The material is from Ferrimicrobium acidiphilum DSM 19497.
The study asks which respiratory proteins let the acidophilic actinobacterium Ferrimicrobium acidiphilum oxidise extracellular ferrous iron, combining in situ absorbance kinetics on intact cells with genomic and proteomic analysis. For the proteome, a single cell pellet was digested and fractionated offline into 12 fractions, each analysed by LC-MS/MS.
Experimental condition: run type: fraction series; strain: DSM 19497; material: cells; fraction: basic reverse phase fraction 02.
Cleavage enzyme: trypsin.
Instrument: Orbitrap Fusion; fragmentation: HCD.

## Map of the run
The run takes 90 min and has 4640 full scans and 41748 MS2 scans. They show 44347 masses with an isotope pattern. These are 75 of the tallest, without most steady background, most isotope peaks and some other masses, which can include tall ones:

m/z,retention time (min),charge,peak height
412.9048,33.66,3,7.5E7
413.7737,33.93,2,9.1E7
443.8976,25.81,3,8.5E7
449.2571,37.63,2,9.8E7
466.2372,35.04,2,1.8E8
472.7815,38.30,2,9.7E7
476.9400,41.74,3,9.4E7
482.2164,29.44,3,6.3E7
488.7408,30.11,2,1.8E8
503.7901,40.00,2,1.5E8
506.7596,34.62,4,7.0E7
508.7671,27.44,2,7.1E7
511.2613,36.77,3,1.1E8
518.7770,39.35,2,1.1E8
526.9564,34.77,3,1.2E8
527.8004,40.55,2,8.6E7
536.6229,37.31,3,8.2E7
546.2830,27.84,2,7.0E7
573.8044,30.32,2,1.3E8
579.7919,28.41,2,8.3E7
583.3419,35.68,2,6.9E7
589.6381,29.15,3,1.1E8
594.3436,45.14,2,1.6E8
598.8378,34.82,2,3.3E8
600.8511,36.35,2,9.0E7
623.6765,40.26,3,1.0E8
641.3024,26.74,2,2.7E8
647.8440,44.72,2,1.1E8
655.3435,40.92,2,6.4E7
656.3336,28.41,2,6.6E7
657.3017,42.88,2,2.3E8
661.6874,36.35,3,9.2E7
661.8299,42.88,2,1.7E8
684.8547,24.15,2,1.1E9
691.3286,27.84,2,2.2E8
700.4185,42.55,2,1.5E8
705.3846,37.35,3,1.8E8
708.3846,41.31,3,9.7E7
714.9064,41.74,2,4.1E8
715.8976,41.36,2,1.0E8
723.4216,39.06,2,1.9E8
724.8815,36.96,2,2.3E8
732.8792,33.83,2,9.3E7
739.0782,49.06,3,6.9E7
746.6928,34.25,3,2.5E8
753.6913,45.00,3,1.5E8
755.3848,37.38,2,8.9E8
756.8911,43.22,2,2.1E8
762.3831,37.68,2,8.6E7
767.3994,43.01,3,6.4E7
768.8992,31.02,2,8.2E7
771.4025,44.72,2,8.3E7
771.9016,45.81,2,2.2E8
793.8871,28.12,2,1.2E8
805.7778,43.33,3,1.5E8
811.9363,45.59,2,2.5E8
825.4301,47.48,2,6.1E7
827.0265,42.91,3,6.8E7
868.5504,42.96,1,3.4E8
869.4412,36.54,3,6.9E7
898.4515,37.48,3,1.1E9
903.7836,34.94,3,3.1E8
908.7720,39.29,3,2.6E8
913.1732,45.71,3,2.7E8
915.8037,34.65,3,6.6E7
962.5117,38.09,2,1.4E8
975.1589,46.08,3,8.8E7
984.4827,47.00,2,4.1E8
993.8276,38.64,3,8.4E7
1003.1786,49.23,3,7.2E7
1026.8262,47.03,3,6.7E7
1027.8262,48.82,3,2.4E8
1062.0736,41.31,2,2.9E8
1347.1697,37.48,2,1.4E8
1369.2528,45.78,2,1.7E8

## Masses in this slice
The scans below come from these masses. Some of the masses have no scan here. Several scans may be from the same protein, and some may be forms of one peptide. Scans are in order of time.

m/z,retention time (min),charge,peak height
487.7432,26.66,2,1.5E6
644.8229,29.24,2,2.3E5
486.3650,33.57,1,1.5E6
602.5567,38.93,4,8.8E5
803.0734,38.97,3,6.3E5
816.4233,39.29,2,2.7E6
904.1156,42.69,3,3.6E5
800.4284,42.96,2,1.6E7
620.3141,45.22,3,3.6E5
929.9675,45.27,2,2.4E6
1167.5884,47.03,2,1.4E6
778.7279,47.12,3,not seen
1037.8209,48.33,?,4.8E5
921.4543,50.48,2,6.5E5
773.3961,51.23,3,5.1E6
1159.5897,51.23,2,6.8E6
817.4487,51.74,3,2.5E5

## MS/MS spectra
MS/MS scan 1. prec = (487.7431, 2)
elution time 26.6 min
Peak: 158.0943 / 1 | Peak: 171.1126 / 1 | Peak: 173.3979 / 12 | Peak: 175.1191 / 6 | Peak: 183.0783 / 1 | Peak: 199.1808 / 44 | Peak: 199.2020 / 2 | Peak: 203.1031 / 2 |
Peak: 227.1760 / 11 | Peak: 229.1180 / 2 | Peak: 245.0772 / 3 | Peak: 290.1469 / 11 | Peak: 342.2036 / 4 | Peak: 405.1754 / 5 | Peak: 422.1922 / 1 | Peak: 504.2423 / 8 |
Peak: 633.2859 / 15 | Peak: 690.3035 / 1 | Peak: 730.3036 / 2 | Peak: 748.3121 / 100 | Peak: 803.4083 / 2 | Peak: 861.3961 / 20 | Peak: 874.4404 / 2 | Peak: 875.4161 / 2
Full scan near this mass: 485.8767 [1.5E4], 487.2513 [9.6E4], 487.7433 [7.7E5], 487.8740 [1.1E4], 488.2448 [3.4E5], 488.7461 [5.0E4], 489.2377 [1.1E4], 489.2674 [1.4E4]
Peak labels: 175.12 -> y1+ +R, 290.15 -> y2+ +D, 405.18 -> y3+ +D, 504.24 -> y4+ +V, 633.29 -> y5+ +E, 748.31 -> y6+ +D, 861.40 -> y7+ +L, 227.18 -> b2+ +LL, 342.20 -> b3+ +D, 158.09 -> y1-NH3+, 730.30 -> y6-H2O+, 422.19 -> y7-H2O++, 199.18 -> a2+, 229.12 -> internal-LD, 245.08 -> internal-DE
Top hit: LLDEVDDR
Confidence: confident

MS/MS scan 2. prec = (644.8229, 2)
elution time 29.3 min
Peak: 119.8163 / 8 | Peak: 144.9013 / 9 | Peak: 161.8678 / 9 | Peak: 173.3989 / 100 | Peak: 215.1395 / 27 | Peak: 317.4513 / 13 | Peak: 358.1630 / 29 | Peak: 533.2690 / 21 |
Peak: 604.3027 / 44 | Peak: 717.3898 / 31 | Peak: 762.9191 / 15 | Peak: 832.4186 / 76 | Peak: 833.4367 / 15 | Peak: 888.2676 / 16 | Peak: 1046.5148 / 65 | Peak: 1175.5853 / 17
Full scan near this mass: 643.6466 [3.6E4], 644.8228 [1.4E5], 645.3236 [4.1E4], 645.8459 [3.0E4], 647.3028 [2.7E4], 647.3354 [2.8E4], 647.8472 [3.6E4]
Peak labels: 533.27 -> y5+, 604.30 -> y6+ +A, 717.39 -> y7+ +I, 832.42 -> y8+ +D, 1046.51 -> y10+ +DV, 358.16 -> b3+ +LED, 215.14 -> a2+
Top hit: LEDVDIATEGAR
Confidence: confident

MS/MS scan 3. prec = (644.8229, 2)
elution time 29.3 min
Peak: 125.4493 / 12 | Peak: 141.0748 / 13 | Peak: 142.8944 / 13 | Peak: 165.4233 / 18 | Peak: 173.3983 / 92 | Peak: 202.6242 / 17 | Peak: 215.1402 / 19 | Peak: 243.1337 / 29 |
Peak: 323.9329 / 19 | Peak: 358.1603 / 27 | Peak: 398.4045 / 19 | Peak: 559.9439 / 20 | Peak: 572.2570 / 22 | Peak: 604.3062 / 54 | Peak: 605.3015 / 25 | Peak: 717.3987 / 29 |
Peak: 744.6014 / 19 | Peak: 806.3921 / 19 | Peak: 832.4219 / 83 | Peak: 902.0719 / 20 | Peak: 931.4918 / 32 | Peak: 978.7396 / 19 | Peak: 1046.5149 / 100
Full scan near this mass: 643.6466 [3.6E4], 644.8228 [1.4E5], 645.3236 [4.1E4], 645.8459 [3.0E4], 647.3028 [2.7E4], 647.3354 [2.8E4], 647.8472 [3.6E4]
The same precursor as scan 2 and at about the same time. The peaks in common include scan 2's b3+, y6+, y7+, y8+ and y10+.
Peak labels: 604.31 -> y6+, 717.40 -> y7+ +I, 832.42 -> y8+ +D, 931.49 -> y9+ +V, 1046.51 -> y10+ +D, 243.13 -> b2+ +LE, 358.16 -> b3+ +D, 572.26 -> b5+ +VD, 215.14 -> a2+
Top hit: LEDVDIATEGAR
Confidence: probable

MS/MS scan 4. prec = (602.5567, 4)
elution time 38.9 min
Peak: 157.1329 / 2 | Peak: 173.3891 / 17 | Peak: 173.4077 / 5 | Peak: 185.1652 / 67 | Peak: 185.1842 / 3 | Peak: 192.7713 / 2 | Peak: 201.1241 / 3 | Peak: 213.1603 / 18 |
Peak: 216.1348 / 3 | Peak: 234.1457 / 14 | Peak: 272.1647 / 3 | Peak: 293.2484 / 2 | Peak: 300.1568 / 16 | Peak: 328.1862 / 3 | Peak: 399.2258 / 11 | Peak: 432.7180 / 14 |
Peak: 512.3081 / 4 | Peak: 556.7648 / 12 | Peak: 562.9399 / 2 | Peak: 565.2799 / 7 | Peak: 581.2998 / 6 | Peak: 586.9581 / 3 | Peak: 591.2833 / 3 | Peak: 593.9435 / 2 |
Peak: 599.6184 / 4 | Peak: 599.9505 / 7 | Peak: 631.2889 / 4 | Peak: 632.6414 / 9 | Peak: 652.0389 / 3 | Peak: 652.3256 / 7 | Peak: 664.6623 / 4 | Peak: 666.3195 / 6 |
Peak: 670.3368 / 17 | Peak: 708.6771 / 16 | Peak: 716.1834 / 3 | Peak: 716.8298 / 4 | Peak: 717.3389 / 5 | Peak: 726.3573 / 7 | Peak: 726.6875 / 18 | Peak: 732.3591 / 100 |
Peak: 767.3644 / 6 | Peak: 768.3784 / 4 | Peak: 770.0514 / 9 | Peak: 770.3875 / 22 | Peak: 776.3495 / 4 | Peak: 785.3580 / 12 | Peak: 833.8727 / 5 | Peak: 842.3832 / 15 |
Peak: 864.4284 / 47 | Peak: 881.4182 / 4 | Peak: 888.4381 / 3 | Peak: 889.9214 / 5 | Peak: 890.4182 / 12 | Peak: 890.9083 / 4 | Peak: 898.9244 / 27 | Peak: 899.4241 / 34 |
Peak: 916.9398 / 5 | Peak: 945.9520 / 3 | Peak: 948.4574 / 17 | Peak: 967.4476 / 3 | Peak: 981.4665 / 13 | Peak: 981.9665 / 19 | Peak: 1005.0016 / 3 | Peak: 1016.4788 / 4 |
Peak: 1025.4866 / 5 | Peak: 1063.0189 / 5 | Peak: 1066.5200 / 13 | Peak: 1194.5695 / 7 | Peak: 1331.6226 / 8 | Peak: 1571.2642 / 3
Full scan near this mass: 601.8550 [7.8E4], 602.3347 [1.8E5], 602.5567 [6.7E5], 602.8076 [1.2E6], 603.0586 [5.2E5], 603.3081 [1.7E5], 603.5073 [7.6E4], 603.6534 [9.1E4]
Peak labels: 234.15 -> y2+ +SK, 581.30 -> y5+ +FAE, 864.43 -> y7+ +PW, 432.72 -> y7++, 565.28 -> y9++ +QH, 716.83 -> y12++ +TSD, 785.36 -> y13++ +H, 842.38 -> y14++ +N, 898.92 -> y15++ +L, 599.62 -> y15+++, 948.46 -> y16++ +V, 632.64 -> y16+++, 1005.00 -> y17++ +L, 670.34 -> y17+++, 708.68 -> y18+++ +D, 732.36 -> y19+++ +A, 770.05 -> y20+++ +I, 213.16 -> b2+ +VI, 399.23 -> b4+ +AD, 512.31 -> b5+ +L, 216.13 -> y2-H2O+, 556.76 -> y9-NH3++, 776.35 -> y13-H2O++, 833.87 -> y14-NH3++, 889.92 -> y15-H2O++, 890.42 -> y15-NH3++, 185.17 -> a2+, 300.16 -> internal-IAD, 328.19 -> internal-DLV, 631.29 -> internal-PWFAE, 599.95 -> y15+++ M+1, 770.39 -> y20+++ M+1, 899.42 -> y15++ M+1
Top hit: VIADLVLNHTSDQHPWFAESK
Confidence: confident

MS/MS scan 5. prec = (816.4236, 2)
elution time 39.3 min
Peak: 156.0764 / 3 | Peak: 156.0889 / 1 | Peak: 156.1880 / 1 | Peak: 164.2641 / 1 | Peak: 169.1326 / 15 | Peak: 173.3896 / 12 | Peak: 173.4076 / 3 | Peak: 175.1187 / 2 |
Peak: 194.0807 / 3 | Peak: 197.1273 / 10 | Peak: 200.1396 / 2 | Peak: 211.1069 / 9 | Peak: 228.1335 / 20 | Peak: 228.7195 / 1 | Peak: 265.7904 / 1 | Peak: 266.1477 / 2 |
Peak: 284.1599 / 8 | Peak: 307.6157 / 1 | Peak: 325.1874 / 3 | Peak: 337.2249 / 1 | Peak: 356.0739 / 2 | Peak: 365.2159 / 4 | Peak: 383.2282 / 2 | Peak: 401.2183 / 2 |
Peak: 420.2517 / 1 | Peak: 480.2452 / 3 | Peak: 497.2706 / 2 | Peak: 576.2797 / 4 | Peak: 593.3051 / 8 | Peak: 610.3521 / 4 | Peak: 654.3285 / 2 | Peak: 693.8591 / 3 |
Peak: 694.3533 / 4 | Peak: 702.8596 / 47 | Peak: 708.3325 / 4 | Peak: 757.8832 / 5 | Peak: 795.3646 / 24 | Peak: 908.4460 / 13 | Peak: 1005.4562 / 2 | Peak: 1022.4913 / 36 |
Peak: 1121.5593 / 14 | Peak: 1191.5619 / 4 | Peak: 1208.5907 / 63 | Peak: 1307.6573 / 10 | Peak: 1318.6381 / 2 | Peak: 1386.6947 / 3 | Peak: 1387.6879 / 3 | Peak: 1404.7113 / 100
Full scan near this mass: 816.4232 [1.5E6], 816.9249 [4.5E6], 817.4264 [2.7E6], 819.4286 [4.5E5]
Peak labels: 175.12 -> y1+ +R, 593.31 -> y4+ +W[+31.9898]IS, 708.33 -> y5+ +D, 795.36 -> y6+ +S, 908.45 -> y7+ +L, 1022.49 -> y8+ +N, 1121.56 -> y9+ +V, 1208.59 -> y10+ +S, 1307.66 -> y11+ +V, 654.33 -> y11++, 1404.71 -> y12+ +P, 702.86 -> y12++, 228.13 -> b2+ +VQ, 325.19 -> b3+ +P, 610.35 -> b6+ +VSV, 576.28 -> y4-NH3+, 1005.46 -> y8-NH3+, 1191.56 -> y10-NH3+, 1386.69 -> y12-H2O+, 1387.69 -> y12-NH3+, 693.86 -> y12-H2O++, 694.35 -> y12-NH3++, 757.88 -> y13-H2O++, 211.11 -> b2-NH3+, 200.14 -> a2+, 169.13 -> internal-PV-CO, 197.13 -> internal-PV, 266.15 -> internal-PVS-H2O, 284.16 -> internal-PVS, 383.23 -> internal-PVSV, 497.27 -> internal-PVSVN
Top hit: VQPVSVNLSDW[+31.9898]ISR
Confidence: probable

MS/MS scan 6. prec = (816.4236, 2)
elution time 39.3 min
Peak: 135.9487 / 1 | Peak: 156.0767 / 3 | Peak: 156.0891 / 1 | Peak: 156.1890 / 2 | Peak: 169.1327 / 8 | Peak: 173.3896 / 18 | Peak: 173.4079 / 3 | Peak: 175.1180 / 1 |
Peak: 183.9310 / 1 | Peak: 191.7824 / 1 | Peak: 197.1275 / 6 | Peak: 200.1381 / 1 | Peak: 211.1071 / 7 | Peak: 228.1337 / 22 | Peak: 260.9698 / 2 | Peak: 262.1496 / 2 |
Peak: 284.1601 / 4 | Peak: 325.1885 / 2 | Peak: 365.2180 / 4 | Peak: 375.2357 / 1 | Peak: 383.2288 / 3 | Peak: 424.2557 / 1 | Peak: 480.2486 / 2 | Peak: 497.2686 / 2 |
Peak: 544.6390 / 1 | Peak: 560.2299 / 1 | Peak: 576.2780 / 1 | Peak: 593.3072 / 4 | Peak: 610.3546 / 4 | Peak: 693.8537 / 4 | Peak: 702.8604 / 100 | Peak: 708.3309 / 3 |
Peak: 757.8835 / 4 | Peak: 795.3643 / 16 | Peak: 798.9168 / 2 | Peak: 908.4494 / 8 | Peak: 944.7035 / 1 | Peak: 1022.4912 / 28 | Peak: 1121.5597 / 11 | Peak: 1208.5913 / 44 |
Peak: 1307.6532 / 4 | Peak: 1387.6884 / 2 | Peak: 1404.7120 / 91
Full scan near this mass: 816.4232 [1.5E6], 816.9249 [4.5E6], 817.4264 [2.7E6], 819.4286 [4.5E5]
Same precursor as scan 5 and at about the same time. The peaks in common include that scan's y6+, y7+, y8+, y9+, y10+, y11+, y12+ and y12++.
Peak labels: 175.12 -> y1+ +R, 262.15 -> y2+ +S, 375.24 -> y3+ +I, 593.31 -> y4+ +W[+31.9898], 708.33 -> y5+ +D, 795.36 -> y6+ +S, 908.45 -> y7+ +L, 1022.49 -> y8+ +N, 1121.56 -> y9+ +V, 1208.59 -> y10+ +S, 1307.65 -> y11+ +V, 1404.71 -> y12+ +P, 702.86 -> y12++, 228.13 -> b2+ +VQ, 325.19 -> b3+ +P, 424.26 -> b4+ +V, 610.35 -> b6+ +SV, 576.28 -> y4-NH3+, 1387.69 -> y12-NH3+, 693.85 -> y12-H2O++, 757.88 -> y13-H2O++, 211.11 -> b2-NH3+, 200.14 -> a2+, 169.13 -> internal-PV-CO, 197.13 -> internal-PV, 284.16 -> internal-PVS, 383.23 -> internal-PVSV, 497.27 -> internal-PVSVN
Top hit: VQPVSVNLSDW[+31.9898]ISR
Confidence: probable

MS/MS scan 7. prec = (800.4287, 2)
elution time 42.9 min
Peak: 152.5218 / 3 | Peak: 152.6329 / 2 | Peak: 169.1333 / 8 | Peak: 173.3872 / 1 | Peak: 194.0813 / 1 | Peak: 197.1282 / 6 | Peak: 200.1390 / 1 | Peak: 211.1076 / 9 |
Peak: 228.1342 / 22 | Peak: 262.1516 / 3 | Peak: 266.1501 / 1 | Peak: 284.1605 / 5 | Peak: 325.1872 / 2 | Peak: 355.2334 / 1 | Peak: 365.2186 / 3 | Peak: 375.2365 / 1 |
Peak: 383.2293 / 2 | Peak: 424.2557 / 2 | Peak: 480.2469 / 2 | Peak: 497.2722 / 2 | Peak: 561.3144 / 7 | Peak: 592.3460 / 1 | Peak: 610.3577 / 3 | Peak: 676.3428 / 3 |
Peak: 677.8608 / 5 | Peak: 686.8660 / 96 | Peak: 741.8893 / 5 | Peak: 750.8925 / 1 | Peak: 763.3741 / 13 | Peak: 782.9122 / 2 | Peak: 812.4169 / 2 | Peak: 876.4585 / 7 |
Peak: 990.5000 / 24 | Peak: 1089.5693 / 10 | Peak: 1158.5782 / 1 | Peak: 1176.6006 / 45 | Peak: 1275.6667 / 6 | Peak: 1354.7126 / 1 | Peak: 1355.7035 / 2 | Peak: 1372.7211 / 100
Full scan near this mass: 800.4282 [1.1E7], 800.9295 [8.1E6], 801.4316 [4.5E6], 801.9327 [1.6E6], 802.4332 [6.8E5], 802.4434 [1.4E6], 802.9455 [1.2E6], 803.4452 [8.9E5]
Compared with scan 5, the neutral mass is about 31.99 Da lighter. Shared peaks include scan 5's b2+, b3+ and b6+. Shifted by that mass: scan 5's y4+ to 561.31, y5+ to 676.34, y6+ to 763.37, y7+ to 876.46, y8+ to 990.50.
Peak labels: 262.15 -> y2+ +SR, 375.24 -> y3+ +I, 561.31 -> y4+ +W, 676.34 -> y5+ +D, 763.37 -> y6+ +S, 876.46 -> y7+ +L, 990.50 -> y8+ +N, 1089.57 -> y9+ +V, 1176.60 -> y10+ +S, 1275.67 -> y11+ +V, 1372.72 -> y12+ +P, 686.87 -> y12++, 750.89 -> y13++ +Q, 228.13 -> b2+ +VQ, 325.19 -> b3+ +P, 424.26 -> b4+ +V, 610.36 -> b6+ +SV, 1354.71 -> y12-H2O+, 1355.70 -> y12-NH3+, 677.86 -> y12-H2O++, 741.89 -> y13-H2O++, 211.11 -> b2-NH3+, 592.35 -> b6-H2O+, 200.14 -> a2+, 169.13 -> internal-PV-CO, 197.13 -> internal-PV, 266.15 -> internal-PVS-H2O, 284.16 -> internal-PVS, 383.23 -> internal-PVSV, 497.27 -> internal-PVSVN
Top hit: VQPVSVNLSDWISR
Confidence: confident

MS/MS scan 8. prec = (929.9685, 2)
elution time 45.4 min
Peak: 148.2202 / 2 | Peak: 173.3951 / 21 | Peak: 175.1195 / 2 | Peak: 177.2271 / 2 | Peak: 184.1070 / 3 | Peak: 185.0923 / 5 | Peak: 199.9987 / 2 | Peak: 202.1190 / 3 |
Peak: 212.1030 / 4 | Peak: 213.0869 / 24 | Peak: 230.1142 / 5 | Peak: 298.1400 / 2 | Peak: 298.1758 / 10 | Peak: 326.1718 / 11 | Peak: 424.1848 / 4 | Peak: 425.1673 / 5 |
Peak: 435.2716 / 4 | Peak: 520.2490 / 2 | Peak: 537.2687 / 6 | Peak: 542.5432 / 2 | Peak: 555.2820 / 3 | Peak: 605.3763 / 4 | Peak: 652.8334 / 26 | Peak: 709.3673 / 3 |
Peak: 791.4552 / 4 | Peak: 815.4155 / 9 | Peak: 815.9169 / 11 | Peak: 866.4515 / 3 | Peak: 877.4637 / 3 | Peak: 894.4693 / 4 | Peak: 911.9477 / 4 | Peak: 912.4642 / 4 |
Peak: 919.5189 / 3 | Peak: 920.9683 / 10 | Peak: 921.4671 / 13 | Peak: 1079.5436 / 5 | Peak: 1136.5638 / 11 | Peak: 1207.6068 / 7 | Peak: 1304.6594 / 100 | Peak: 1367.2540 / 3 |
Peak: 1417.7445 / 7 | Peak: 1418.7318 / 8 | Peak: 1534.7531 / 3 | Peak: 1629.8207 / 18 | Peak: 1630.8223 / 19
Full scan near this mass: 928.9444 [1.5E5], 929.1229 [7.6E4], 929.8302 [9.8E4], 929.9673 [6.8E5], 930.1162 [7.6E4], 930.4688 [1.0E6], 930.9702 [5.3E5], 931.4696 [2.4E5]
Peak labels: 175.12 -> y1+ +R, 435.27 -> y3+ +FL, 605.38 -> y5+ +GI, 791.46 -> y6+ +W, 919.52 -> y7+ +Q, 1079.54 -> y8+ +C[+57.0215], 1136.56 -> y9+ +G, 1207.61 -> y10+ +A, 1304.66 -> y11+ +P, 652.83 -> y11++, 1417.74 -> y12+ +I, 709.37 -> y12++, 1629.82 -> y14+ +PD, 815.42 -> y14++, 230.11 -> b2+ +QT, 555.28 -> b5+ +PDI, 212.10 -> b2-H2O+, 213.09 -> b2-NH3+, 424.18 -> b4-H2O+, 425.17 -> b4-NH3+, 537.27 -> b5-H2O+, 202.12 -> a2+, 920.97 -> precursor-H2O++, 326.17 -> internal-PDI, 815.92 -> y14++ M+1, 921.47 -> precursor-H2O++ M+1, 1630.82 -> y14+ M+1
Top hit: QTPDIPAGC[+57.0215]QWGIFLR
Confidence: confident

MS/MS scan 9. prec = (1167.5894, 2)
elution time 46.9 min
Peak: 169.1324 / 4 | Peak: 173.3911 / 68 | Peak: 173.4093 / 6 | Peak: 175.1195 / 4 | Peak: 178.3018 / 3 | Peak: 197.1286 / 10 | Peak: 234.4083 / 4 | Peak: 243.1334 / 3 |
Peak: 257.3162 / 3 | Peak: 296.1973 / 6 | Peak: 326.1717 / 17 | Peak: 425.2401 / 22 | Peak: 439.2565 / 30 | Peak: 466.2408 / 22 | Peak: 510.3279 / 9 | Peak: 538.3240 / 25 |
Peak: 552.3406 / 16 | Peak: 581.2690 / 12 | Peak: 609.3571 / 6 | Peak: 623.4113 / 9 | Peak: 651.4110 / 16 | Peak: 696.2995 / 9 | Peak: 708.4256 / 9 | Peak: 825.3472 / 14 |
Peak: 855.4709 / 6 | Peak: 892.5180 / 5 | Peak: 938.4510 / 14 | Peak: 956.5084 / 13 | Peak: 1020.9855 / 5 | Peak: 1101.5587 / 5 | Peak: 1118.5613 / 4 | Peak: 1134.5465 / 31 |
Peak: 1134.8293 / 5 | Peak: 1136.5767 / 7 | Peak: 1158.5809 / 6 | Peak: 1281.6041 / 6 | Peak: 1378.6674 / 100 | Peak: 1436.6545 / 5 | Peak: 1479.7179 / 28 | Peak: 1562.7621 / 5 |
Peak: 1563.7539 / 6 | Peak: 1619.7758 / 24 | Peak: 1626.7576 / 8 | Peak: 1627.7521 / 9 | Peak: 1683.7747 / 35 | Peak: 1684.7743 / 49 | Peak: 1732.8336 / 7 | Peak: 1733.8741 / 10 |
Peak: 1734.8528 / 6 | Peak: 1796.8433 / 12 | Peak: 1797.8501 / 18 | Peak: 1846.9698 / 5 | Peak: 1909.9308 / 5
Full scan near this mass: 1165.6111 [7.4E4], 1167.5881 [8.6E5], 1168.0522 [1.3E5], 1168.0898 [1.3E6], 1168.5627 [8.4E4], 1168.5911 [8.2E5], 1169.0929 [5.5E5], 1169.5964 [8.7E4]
Peak labels: 175.12 -> y1+ +R, 466.24 -> y4+ +GAY, 581.27 -> y5+ +D, 696.30 -> y6+ +D, 825.35 -> y7+ +E, 1134.55 -> y10+ +PVI, 1281.60 -> y11+ +F, 1378.67 -> y12+ +P, 1479.72 -> y13+ +T, 1626.76 -> y14+ +M[+15.9949], 1683.77 -> y15+ +G, 1796.84 -> y16+ +L, 1909.93 -> y17+ +L, 197.13 -> b2+ +VP, 296.20 -> b3+ +V, 425.24 -> b4+ +E, 538.32 -> b5+ +L, 651.41 -> b6+ +L, 708.43 -> b7+ +G, 855.47 -> b8+ +M[+15.9949], 956.51 -> b9+ +T, 1562.76 -> y14-CH4SO+, 1619.78 -> y15-CH4SO+, 892.52 -> b9-CH4SO+, 169.13 -> a2+, 510.33 -> a5+, 623.41 -> a6+, 1158.58 -> precursor-H2O++, 243.13 -> internal-EL, 326.17 -> internal-PVE, 439.26 -> internal-PVEL, 552.34 -> internal-PVELL, 1563.75 -> y14-CH4SO+ M+1, 1627.75 -> y14+ M+1, 1684.77 -> y15+ M+1, 1797.85 -> y16+ M+1
Top hit: VPVELLGM[+15.9949]TPFPVIEDDGAYR
Confidence: confident

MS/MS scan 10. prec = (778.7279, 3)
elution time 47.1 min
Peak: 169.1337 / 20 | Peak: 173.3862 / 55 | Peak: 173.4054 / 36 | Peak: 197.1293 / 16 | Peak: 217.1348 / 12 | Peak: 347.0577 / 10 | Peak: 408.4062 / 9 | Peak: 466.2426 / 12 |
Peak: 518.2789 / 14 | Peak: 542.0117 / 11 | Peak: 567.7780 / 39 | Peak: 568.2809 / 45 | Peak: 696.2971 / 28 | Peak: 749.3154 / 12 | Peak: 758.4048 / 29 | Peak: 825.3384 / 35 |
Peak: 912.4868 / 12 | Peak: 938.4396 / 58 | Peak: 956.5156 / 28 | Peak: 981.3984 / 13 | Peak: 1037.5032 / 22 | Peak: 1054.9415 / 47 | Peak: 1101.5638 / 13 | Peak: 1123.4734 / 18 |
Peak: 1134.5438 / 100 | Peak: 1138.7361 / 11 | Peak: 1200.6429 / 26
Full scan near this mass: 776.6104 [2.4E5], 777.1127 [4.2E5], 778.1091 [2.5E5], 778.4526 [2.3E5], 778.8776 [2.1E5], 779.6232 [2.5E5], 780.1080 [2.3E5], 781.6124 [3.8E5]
The same neutral mass as scan 9, at another charge and at about the same time. Shared peaks include that scan's b2+, b9+, y4+, y6+, y7+ and y10+.
Peak labels: 466.24 -> y4+, 696.30 -> y6+ +DD, 825.34 -> y7+ +E, 1037.50 -> y9+ +VI, 1134.54 -> y10+ +P, 567.78 -> y10++, 197.13 -> b2+ +VP, 956.52 -> b9+, 1200.64 -> b11+ +PF, 169.13 -> a2+, 568.28 -> y10++ M+1
Top hit: VPVELLGM[+15.9949]TPFPVIEDDGAYR
Confidence: probable

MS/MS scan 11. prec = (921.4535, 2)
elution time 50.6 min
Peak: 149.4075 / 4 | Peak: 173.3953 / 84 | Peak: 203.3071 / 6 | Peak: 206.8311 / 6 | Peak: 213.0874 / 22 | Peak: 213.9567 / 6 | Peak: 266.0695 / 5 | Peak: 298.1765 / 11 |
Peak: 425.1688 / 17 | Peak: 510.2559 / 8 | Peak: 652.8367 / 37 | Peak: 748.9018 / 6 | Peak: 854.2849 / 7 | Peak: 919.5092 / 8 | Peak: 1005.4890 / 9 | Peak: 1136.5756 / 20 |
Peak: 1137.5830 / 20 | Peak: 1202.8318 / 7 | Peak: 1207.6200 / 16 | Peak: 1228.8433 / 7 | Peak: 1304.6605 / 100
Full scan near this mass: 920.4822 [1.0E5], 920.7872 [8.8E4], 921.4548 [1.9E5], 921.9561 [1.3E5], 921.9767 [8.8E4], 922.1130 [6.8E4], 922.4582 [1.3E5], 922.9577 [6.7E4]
Relative to scan 8, this peptide measures about 17.03 Da lighter. The peaks in common include that scan's y7+, y9+, y10+, y11+ and y11++. Moved by the same mass: scan 8's b2+ to 213.09.
Peak labels: 919.51 -> y7+, 1136.58 -> y9+ +GC[+57.0215], 1207.62 -> y10+ +A, 1304.66 -> y11+ +P, 652.84 -> y11++, 213.09 -> b2+ +[-17.0265]-QT, 425.17 -> b4+ +PD, 1137.58 -> y9+ M+1
Top hit: [-17.0265]-QTPDIPAGC[+57.0215]QWGIFLR
Confidence: probable

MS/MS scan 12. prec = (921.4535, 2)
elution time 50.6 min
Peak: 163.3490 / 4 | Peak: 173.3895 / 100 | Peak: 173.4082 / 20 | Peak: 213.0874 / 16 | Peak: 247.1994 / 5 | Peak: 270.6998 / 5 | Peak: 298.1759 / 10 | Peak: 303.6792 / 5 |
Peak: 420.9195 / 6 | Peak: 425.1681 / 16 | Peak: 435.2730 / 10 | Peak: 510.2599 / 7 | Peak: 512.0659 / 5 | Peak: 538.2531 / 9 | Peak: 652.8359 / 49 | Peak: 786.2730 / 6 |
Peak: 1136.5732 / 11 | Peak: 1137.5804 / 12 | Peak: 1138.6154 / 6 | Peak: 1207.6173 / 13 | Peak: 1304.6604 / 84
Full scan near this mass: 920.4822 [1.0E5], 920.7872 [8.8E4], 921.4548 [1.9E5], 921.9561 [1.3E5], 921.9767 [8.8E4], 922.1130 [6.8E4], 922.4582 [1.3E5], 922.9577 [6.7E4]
The same precursor as scan 11 and at about the same time. The peaks in common include that scan's b2+, b4+, y9+, y10+, y11+ and y11++.
Peak labels: 435.27 -> y3+ +FLR, 1136.57 -> y9+, 1207.62 -> y10+ +A, 1304.66 -> y11+ +P, 652.84 -> y11++, 213.09 -> b2+ +[-17.0265]-QT, 425.17 -> b4+ +PD, 538.25 -> b5+ +I, 510.26 -> a5+, 1137.58 -> y9+ M+1
Top hit: [-17.0265]-QTPDIPAGC[+57.0215]QWGIFLR
Confidence: probable

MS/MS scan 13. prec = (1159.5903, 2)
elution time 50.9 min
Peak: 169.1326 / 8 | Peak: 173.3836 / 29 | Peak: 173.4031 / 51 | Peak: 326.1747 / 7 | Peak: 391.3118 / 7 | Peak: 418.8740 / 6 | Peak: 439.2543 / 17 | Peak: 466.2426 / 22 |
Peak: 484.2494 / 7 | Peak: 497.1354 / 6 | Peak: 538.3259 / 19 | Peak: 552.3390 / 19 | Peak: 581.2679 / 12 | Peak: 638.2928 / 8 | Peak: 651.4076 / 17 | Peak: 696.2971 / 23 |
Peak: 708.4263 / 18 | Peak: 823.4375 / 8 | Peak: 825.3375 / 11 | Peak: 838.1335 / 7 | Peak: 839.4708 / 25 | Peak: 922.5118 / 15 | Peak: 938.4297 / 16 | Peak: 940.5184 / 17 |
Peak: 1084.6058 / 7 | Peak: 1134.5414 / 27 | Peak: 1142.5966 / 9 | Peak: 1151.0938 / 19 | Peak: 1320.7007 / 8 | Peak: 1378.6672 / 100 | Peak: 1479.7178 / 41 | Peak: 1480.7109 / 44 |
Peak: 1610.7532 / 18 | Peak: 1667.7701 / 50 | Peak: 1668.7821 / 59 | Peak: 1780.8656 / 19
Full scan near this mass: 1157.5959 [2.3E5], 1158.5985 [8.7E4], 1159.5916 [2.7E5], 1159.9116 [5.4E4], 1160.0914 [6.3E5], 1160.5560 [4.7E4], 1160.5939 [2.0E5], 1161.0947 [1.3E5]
Against scan 10, this peptide measures about 16.00 Da lighter. The peaks in common include scan 10's y4+, y6+, y7+ and y10+. Moved by the same mass: scan 10's b9+ to 940.52.
Peak labels: 466.24 -> y4+, 581.27 -> y5+ +D, 696.30 -> y6+ +D, 825.34 -> y7+ +E, 938.43 -> y8+ +I, 1134.54 -> y10+ +PV, 1378.67 -> y12+ +PF, 1479.72 -> y13+ +T, 1610.75 -> y14+ +M, 1667.77 -> y15+ +G, 1780.87 -> y16+ +L, 538.33 -> b5+, 651.41 -> b6+ +L, 708.43 -> b7+ +G, 839.47 -> b8+ +M, 940.52 -> b9+ +T, 922.51 -> b9-H2O+, 169.13 -> a2+, 1151.09 -> precursor-NH3++, 439.25 -> internal-PVEL, 552.34 -> internal-PVELL, 1480.71 -> y13+ M+1, 1668.78 -> y15+ M+1
Top hit: VPVELLGMTPFPVIEDDGAYR
Confidence: confident

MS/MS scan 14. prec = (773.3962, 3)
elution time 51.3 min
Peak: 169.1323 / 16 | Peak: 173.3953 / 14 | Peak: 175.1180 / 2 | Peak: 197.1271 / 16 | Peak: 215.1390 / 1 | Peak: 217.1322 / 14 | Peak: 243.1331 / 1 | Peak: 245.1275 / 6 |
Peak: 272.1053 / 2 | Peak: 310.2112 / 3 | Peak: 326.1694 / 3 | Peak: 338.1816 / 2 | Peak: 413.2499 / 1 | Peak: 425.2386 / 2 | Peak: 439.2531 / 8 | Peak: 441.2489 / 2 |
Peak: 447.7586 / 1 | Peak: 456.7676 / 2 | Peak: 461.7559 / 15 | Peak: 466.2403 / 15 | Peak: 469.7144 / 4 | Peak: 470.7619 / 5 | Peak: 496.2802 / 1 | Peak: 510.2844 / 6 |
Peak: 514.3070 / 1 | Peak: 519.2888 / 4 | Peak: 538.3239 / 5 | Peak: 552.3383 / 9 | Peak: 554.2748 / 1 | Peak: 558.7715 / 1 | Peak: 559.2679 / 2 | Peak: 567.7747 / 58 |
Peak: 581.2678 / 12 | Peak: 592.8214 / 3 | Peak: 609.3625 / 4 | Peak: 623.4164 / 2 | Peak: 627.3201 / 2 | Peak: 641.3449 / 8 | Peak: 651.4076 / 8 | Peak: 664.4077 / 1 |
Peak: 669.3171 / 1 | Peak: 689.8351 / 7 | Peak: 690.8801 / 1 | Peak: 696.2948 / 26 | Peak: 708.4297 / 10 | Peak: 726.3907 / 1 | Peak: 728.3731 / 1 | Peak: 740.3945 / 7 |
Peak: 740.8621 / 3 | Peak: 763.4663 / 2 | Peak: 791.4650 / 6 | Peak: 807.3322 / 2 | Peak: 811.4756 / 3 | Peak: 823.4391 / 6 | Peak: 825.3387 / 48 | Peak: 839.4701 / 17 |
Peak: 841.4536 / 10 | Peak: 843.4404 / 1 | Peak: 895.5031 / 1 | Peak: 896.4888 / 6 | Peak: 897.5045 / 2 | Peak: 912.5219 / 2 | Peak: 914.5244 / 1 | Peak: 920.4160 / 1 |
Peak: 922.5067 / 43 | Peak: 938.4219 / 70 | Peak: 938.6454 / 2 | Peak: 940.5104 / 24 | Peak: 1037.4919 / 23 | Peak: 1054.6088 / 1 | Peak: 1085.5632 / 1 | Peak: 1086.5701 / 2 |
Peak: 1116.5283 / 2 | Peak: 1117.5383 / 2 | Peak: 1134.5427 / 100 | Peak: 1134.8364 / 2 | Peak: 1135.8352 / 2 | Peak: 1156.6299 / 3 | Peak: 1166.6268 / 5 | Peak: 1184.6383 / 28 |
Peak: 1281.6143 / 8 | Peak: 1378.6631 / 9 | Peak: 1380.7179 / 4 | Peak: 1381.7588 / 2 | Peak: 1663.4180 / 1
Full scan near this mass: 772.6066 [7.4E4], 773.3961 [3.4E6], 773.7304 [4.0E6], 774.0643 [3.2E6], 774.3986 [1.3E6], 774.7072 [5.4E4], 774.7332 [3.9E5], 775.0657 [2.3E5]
The same neutral mass as scan 13, in a different charge state and at about the same time. The peaks in common include that scan's b9+, y4+, y5+, y6+, y7+, y8+, y10+ and y12+.
Peak labels: 175.12 -> y1+ +R, 338.18 -> y2+ +Y, 466.24 -> y4+ +GA, 581.27 -> y5+ +D, 696.29 -> y6+ +D, 825.34 -> y7+ +E, 938.42 -> y8+ +I, 469.71 -> y8++, 1037.49 -> y9+ +V, 1134.54 -> y10+ +P, 567.77 -> y10++, 1281.61 -> y11+ +F, 1378.66 -> y12+ +P, 689.84 -> y12++, 197.13 -> b2+ +VP, 425.24 -> b4+ +VE, 538.32 -> b5+ +L, 651.41 -> b6+ +L, 708.43 -> b7+ +G, 839.47 -> b8+ +M, 940.51 -> b9+ +T, 1184.64 -> b11+ +PF, 807.33 -> y7-H2O+, 920.42 -> y8-H2O+, 1116.53 -> y10-H2O+, 558.77 -> y10-H2O++, 922.51 -> b9-H2O+, 1166.63 -> b11-H2O+, 169.13 -> a2+, 623.42 -> a6+, 811.48 -> a8+, 912.52 -> a9+, 215.14 -> internal-EL-CO, 217.13 -> internal-PF-CO, 243.13 -> internal-EL, 245.13 -> internal-PF, 310.21 -> internal-PVI, 326.17 -> internal-PVE, 439.25 -> internal-PVEL, 441.25 -> internal-PFPV, 552.34 -> internal-PVELL, 609.36 -> internal-PVELLG, 559.27 -> y10-H2O++ M+1, 1117.54 -> y10-H2O+ M+1
Top hit: VPVELLGMTPFPVIEDDGAYR
Confidence: confident

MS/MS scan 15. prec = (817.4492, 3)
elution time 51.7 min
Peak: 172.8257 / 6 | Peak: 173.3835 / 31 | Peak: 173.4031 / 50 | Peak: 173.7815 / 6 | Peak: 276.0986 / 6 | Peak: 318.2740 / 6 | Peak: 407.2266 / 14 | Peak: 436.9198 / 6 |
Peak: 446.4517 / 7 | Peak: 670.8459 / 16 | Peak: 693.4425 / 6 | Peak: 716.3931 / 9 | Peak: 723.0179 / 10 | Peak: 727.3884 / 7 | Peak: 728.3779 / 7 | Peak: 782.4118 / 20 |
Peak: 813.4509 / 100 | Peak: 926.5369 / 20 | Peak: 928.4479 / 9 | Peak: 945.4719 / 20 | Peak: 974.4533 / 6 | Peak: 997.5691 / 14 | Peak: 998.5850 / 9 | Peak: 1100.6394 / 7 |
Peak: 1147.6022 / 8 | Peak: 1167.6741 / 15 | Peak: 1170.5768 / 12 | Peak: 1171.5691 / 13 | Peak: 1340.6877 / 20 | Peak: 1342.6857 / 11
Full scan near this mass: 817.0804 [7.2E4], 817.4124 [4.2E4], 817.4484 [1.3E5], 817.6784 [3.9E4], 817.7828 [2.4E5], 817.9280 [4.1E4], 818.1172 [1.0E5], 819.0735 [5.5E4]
Peak labels: 716.39 -> y6+, 813.45 -> y7+ +P, 407.23 -> y7++, 926.54 -> y8+ +L, 997.57 -> y9+ +A, 1167.67 -> y11+ +GL, 782.41 -> b8+, 945.47 -> b9+ +Y, 1170.58 -> b11+ +PQ, 1340.69 -> b13+ +IG, 928.45 -> b9-NH3+
Top hit: LGTDGPQLYPQIGLALPADLLER
Confidence: probable

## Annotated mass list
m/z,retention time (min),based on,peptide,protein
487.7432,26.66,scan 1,LLDEVDDR,miaA
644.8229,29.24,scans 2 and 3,LEDVDIATEGAR,miaA
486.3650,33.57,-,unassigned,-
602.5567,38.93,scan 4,VIADLVLNHTSDQHPWFAESK,treS
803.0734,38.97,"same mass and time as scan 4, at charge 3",VIADLVLNHTSDQHPWFAESK,treS
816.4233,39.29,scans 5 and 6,VQPVSVNLSDW[+31.9898]ISR,treS
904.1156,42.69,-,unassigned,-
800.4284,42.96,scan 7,VQPVSVNLSDWISR,treS
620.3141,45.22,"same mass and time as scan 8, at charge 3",QTPDIPAGC[+57.0215]QWGIFLR,treS
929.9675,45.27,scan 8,QTPDIPAGC[+57.0215]QWGIFLR,treS
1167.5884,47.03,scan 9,VPVELLGM[+15.9949]TPFPVIEDDGAYR,treS
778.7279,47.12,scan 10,VPVELLGM[+15.9949]TPFPVIEDDGAYR,treS
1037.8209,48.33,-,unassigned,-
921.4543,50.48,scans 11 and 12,[-17.0265]-QTPDIPAGC[+57.0215]QWGIFLR,treS
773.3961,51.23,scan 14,VPVELLGMTPFPVIEDDGAYR,treS
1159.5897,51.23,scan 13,VPVELLGMTPFPVIEDDGAYR,treS
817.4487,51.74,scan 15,LGTDGPQLYPQIGLALPADLLER,miaA

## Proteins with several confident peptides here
- Scans 1, 2, 3 and 15: 3 peptides of Multifunctional fusion protein (miaA, A0A0D8FYH2). These scans cover residues 150-157, 203-225 and 524-535 of its 660 residues.
- Scans 4, 5, 6, 7, 8, 9, 10, 11, 12, 13 and 14: 4 peptides of maltose alpha-D-glucosyltransferase (treS, A0A0D8FYM6). These scans cover residues 107-127, 302-317 and 507-541 of its 557 residues.